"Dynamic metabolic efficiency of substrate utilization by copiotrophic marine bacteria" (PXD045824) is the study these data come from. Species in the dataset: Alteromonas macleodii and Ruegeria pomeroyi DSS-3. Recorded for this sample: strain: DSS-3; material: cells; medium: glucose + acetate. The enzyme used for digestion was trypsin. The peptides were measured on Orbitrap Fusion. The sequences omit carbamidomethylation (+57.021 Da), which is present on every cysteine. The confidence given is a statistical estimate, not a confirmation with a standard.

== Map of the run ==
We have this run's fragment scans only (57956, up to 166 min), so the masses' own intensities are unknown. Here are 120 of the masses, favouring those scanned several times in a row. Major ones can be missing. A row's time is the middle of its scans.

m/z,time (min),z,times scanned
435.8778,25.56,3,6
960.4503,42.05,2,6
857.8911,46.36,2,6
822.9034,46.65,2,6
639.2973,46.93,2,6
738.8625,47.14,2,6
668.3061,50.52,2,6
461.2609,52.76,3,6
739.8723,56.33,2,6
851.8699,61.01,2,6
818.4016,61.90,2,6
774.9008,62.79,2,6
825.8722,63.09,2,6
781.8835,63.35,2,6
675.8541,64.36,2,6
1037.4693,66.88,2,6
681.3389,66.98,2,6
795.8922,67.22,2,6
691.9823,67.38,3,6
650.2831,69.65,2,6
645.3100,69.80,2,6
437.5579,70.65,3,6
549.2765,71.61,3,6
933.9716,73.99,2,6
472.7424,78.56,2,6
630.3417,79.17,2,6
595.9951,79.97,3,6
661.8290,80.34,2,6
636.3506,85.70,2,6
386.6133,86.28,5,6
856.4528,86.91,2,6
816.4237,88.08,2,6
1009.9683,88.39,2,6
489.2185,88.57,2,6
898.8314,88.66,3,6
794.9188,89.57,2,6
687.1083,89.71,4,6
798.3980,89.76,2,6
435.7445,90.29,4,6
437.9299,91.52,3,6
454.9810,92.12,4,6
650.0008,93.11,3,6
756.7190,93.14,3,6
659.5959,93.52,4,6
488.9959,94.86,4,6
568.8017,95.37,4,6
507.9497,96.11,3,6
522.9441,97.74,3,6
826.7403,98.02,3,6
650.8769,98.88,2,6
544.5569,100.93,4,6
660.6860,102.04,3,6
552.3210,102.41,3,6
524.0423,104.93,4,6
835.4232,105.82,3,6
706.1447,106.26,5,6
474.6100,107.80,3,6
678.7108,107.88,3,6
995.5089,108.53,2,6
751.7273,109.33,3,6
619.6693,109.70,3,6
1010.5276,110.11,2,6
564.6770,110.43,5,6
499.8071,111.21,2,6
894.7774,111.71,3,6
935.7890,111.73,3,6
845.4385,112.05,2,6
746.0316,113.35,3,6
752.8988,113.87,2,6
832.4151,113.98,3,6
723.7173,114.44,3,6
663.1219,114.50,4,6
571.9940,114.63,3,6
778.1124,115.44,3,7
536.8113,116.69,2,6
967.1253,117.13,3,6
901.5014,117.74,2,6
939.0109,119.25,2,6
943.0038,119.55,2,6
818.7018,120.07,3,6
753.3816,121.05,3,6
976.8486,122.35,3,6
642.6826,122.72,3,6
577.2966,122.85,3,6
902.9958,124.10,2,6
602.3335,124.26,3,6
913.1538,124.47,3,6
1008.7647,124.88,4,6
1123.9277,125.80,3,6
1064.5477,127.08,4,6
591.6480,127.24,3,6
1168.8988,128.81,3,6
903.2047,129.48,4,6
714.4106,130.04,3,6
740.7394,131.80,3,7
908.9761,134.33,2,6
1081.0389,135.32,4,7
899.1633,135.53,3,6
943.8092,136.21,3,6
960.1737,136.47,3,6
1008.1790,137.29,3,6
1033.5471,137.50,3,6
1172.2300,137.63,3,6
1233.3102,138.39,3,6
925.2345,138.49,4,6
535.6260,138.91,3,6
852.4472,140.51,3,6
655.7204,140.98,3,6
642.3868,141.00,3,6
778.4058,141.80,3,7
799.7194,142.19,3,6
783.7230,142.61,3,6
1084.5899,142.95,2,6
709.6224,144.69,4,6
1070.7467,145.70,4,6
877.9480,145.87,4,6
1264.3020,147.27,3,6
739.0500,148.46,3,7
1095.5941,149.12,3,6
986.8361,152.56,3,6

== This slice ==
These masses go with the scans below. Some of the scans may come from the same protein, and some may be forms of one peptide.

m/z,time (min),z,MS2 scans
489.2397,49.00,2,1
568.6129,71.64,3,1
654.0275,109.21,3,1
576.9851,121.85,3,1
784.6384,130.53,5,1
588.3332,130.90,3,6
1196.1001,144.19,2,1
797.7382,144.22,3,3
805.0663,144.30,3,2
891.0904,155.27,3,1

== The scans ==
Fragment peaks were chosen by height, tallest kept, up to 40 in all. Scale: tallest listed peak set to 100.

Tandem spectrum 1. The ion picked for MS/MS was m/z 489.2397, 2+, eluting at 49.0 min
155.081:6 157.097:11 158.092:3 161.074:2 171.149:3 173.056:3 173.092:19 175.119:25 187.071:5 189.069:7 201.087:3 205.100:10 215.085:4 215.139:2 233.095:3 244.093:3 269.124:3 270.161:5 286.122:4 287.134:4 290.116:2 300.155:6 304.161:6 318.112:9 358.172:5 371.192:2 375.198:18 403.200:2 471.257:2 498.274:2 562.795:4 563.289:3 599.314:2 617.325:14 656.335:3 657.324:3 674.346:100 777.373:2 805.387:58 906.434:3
Candidate sequences:
1) ATMGELAER [99%]
From: uroporphyrinogen-III C-methyltransferase (cobA-2, Q5LPH5)
Identified fragments: 175.119 -> y1; 304.161 -> y2; 375.198 -> y3; 617.325 -> y5; 674.346 -> y6; 805.387 -> y7; 403.200 -> y7 2+; 906.434 -> y8; 173.092 -> b2; 158.092 -> y1-NH3; 287.134 -> y2-NH3; 358.172 -> y3-NH3; 471.257 -> y4-NH3; 599.314 -> y5-H2O; 656.335 -> y6-H2O; 657.324 -> y6-NH3; 155.081 -> b2-H2O; 286.122 -> b3-H2O; 161.074 -> internal-MG-CO; 187.071 -> internal-GE; 189.069 -> internal-MG; 201.087 -> internal-AE; 205.100 -> internal-TM-CO; 215.085 -> internal-TM-H2O; 233.095 -> internal-TM; 290.116 -> internal-TMG; 300.155 -> internal-GEL; 318.112 -> internal-MGE; 371.192 -> internal-GELA

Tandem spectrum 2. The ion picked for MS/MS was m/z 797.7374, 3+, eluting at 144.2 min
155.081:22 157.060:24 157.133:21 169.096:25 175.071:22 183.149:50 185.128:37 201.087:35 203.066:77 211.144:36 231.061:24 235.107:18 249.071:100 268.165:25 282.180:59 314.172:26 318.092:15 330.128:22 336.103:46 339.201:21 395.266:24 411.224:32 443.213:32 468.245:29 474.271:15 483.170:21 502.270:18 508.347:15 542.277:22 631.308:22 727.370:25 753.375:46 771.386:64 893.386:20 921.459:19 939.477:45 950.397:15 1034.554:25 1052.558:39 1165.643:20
Candidate sequences:
1) LAEEVGTAPALILYGPLAEFSDD [99%]
From: uroporphyrinogen-III C-methyltransferase (cobA-2, Q5LPH5)
Identified fragments: 249.071 -> y2; 336.103 -> y3; 483.170 -> y4; 893.386 -> y8; 185.128 -> b2; 314.172 -> b3; 443.213 -> b4; 542.277 -> b5; 771.386 -> b8; 939.477 -> b10; 1052.558 -> b11; 1165.643 -> b12; 231.061 -> y2-H2O; 318.092 -> y3-H2O; 753.375 -> b8-H2O; 921.459 -> b10-H2O; 1034.554 -> b11-H2O; 157.133 -> a2; 155.081 -> internal-GP; 169.096 -> internal-AP; 175.071 -> internal-SD-CO; 183.149 -> internal-PL-CO; 201.087 -> internal-AE; 203.066 -> internal-SD; 211.144 -> internal-PL; 235.107 -> internal-FS; 268.165 -> internal-GPL; 282.180 -> internal-PAL; 330.128 -> internal-AEE; 339.201 -> internal-GPLA; 395.266 -> internal-PALI; 411.224 -> internal-PLAE; 508.347 -> internal-PALIL

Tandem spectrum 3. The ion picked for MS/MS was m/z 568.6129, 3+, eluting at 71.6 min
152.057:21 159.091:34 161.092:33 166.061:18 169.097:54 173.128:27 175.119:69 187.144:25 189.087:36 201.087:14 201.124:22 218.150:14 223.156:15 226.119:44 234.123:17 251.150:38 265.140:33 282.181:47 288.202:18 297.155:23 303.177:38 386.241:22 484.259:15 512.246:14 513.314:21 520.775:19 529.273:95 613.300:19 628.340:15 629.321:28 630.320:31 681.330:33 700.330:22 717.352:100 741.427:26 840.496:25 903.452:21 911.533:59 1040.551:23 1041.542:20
Candidate sequences:
1) STPALMAESVSTPEQR [90%]
From: uroporphyrinogen-III C-methyltransferase (cobA-2, Q5LPH5)
Identified fragments: 175.119 -> y1; 303.177 -> y2; 529.273 -> y4; 265.140 -> y4 2+; 630.320 -> y5; 717.352 -> y6; 903.452 -> y8; 189.087 -> b2; 512.246 -> y4-NH3; 700.330 -> y6-NH3; 161.092 -> a2; 169.097 -> internal-PA; 201.087 -> internal-AE; 282.181 -> internal-PAL; 484.259 -> internal-PALMA; 613.300 -> internal-PALMAE

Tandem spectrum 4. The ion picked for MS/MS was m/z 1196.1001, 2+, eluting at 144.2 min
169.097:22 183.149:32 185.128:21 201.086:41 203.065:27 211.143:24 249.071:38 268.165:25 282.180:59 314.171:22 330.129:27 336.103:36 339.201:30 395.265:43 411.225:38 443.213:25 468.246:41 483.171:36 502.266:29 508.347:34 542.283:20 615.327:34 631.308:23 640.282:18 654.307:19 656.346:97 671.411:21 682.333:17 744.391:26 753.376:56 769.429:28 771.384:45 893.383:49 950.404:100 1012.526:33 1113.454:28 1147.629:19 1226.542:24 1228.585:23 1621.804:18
Same neutral mass as scan 2, at another charge and at about the same time. Recurring here: that scan's b3, b4, b5, b8, y2, y3, y4 and y8.
Candidate sequences:
1) LAEEVGTAPALILYGPLAEFSDD [99%]
From: uroporphyrinogen-III C-methyltransferase (cobA-2, Q5LPH5)
Identified fragments: 249.071 -> y2; 336.103 -> y3; 483.171 -> y4; 893.383 -> y8; 950.404 -> y9; 1113.454 -> y10; 1226.542 -> y11; 185.128 -> b2; 314.171 -> b3; 443.213 -> b4; 542.283 -> b5; 771.384 -> b8; 682.333 -> b7-H2O; 753.376 -> b8-H2O; 1147.629 -> b12-H2O; 268.165 -> internal-GPL; 282.180 -> internal-PAL; 330.129 -> internal-AEE; 339.201 -> internal-GPLA; 395.265 -> internal-PALI; 411.225 -> internal-PLAE; 508.347 -> internal-PALIL; 671.411 -> internal-PALILY

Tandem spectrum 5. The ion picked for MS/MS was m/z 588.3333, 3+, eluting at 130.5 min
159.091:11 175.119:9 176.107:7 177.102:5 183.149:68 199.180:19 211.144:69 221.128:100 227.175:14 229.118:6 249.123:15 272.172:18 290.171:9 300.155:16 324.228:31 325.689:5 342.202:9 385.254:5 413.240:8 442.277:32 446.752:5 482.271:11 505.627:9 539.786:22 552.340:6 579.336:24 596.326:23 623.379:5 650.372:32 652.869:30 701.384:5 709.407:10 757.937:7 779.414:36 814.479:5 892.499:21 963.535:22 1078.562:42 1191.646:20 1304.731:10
Candidate sequences:
1) TFPLLLDALEAHGLPR [99%]
From: uroporphyrinogen-III C-methyltransferase (cobA-2, Q5LPH5)
Identified fragments: 175.119 -> y1; 272.172 -> y2; 385.254 -> y3; 442.277 -> y4; 579.336 -> y5; 290.171 -> y5 2+; 650.372 -> y6; 325.689 -> y6 2+; 779.414 -> y7; 892.499 -> y8; 446.752 -> y8 2+; 963.535 -> y9; 482.271 -> y9 2+; 1078.562 -> y10; 539.786 -> y10 2+; 1191.646 -> y11; 596.326 -> y11 2+; 1304.731 -> y12; 652.869 -> y12 2+; 709.407 -> y13 2+; 757.937 -> y14 2+; 505.627 -> y14 3+; 249.123 -> b2; 221.128 -> a2; 183.149 -> internal-PL-CO; 199.180 -> internal-LL-CO; 211.144 -> internal-PL; 227.175 -> internal-LL; 229.118 -> internal-LD; 300.155 -> internal-LDA; 324.228 -> internal-PLL; 342.202 -> internal-LLD; 413.240 -> internal-LLDA; 552.340 -> internal-PLLLD; 623.379 -> internal-PLLLDA

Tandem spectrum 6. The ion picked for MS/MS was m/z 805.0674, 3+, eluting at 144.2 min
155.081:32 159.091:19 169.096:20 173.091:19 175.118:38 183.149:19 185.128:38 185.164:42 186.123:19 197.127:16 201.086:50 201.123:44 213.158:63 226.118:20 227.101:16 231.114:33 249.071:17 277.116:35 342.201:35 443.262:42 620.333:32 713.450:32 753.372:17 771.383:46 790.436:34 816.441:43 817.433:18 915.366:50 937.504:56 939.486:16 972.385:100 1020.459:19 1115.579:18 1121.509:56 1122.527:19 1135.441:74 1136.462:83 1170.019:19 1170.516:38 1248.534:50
Candidate sequences:
1) LAEEVGTAPALILYGPLAEFSDD and a sodium ion in place of a proton (+21.982 Da), position not fixed by the fragments [40%]
From: uroporphyrinogen-III C-methyltransferase (cobA-2, Q5LPH5), if the peptide is right
Identified fragments: 249.071 -> y2; 915.366 -> y8; 972.385 -> y9; 1135.441 -> y10; 1248.534 -> y11; 185.128 -> b2; 771.383 -> b8; 753.372 -> b8-H2O

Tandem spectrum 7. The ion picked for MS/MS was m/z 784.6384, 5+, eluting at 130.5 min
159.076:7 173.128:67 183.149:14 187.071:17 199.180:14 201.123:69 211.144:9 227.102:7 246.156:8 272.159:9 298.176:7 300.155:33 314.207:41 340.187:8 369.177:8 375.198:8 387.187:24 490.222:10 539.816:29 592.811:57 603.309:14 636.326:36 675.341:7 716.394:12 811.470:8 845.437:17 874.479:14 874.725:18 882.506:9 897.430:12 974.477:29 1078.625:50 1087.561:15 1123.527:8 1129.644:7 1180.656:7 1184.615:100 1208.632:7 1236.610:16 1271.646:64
Candidate sequences: no peptide assigned

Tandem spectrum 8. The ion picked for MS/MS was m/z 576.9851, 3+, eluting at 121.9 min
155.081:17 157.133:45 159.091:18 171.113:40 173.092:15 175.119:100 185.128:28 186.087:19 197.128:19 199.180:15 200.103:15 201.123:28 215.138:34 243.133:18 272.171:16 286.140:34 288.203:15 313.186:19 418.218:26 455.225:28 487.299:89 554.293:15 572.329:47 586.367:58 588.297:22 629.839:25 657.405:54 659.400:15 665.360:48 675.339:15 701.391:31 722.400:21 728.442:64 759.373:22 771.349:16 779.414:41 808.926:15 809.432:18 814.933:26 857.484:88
Candidate sequences:
1) ALQGGFGQIEAAVAQIR [99%]
From: Transcriptional regulator, LysR family (SPO0454, Q5LW88)
Identified fragments: 175.119 -> y1; 288.203 -> y2; 487.299 -> y4; 586.367 -> y5; 657.405 -> y6; 728.442 -> y7; 857.484 -> y8; 185.128 -> b2; 313.186 -> b3; 759.373 -> b8; 157.133 -> a2; 171.113 -> internal-AV; 186.087 -> internal-QG; 200.103 -> internal-AQ; 215.138 -> internal-IE-CO; 243.133 -> internal-IE

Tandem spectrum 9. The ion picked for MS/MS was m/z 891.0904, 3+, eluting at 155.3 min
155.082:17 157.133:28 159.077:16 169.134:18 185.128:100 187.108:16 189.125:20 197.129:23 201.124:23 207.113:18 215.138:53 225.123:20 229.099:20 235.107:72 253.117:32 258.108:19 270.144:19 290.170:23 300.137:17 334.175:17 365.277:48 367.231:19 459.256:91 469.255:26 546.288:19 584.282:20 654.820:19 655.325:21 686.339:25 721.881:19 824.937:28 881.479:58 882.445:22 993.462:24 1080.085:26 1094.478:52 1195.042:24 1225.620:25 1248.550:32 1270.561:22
Candidate sequences: not identified

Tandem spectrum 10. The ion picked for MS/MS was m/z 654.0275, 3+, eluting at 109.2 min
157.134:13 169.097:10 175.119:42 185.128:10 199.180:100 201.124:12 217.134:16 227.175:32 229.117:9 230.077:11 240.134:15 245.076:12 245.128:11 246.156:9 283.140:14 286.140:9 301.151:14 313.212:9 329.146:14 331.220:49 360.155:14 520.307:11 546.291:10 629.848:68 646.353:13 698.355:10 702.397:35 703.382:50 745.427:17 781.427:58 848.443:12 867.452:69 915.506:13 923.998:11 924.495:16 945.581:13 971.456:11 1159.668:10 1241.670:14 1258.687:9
Candidate sequences:
1) LLGDGVFPAASPLYLDRR [90%]
From: Transcriptional regulator, LysR family (SPO0454, Q5LW88)
Identified fragments: 175.119 -> y1; 331.220 -> y2; 1258.687 -> y11; 629.848 -> y11 2+; 703.382 -> y12 2+; 781.427 -> y14 2+; 867.452 -> y16 2+; 923.998 -> y17 2+; 227.175 -> b2; 313.212 -> y2-H2O; 915.506 -> y7-NH3; 1241.670 -> y11-NH3; 199.180 -> a2; 169.097 -> internal-PA; 201.124 -> internal-LD-CO; 217.134 -> internal-FP-CO; 229.117 -> internal-LD; 230.077 -> internal-GDG; 240.134 -> internal-PAA; 245.128 -> internal-FP; 286.140 -> internal-LGD; 329.146 -> internal-GDGV; 924.495 -> y17 2+ M+1

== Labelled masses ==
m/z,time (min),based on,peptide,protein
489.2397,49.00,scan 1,ATMGELAER,cobA-2
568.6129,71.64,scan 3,STPALMAESVSTPEQR,cobA-2
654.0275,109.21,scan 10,LLGDGVFPAASPLYLDRR,"Transcriptional regulator, LysR family (Q5LW88)"
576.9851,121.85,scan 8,ALQGGFGQIEAAVAQIR,"Transcriptional regulator, LysR family (Q5LW88)"
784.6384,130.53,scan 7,no label,-
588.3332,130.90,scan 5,TFPLLLDALEAHGLPR,cobA-2
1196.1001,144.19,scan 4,LAEEVGTAPALILYGPLAEFSDD,cobA-2
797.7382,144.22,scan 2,LAEEVGTAPALILYGPLAEFSDD,cobA-2
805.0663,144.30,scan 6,LAEEVGTAPALILYGPLAEFSDD with a sodium ion in place of a proton (+21.982 Da) (unlocalised) (only a guess),"cobA-2, if the peptide is right"
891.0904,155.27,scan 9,no label,-

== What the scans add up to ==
- Scans 1, 2, 3, 4 and 5: 4 peptides of uroporphyrinogen-III C-methyltransferase (cobA-2, Q5LPH5). These scans cover residues 176-207 and 211-242 of its 242 residues. Scan 6 may belong here too.
- Scans 8 and 10: 2 peptides of Transcriptional regulator, LysR family (SPO0454, Q5LW88). These scans cover residues 71-87 and 155-172 of its 293 residues.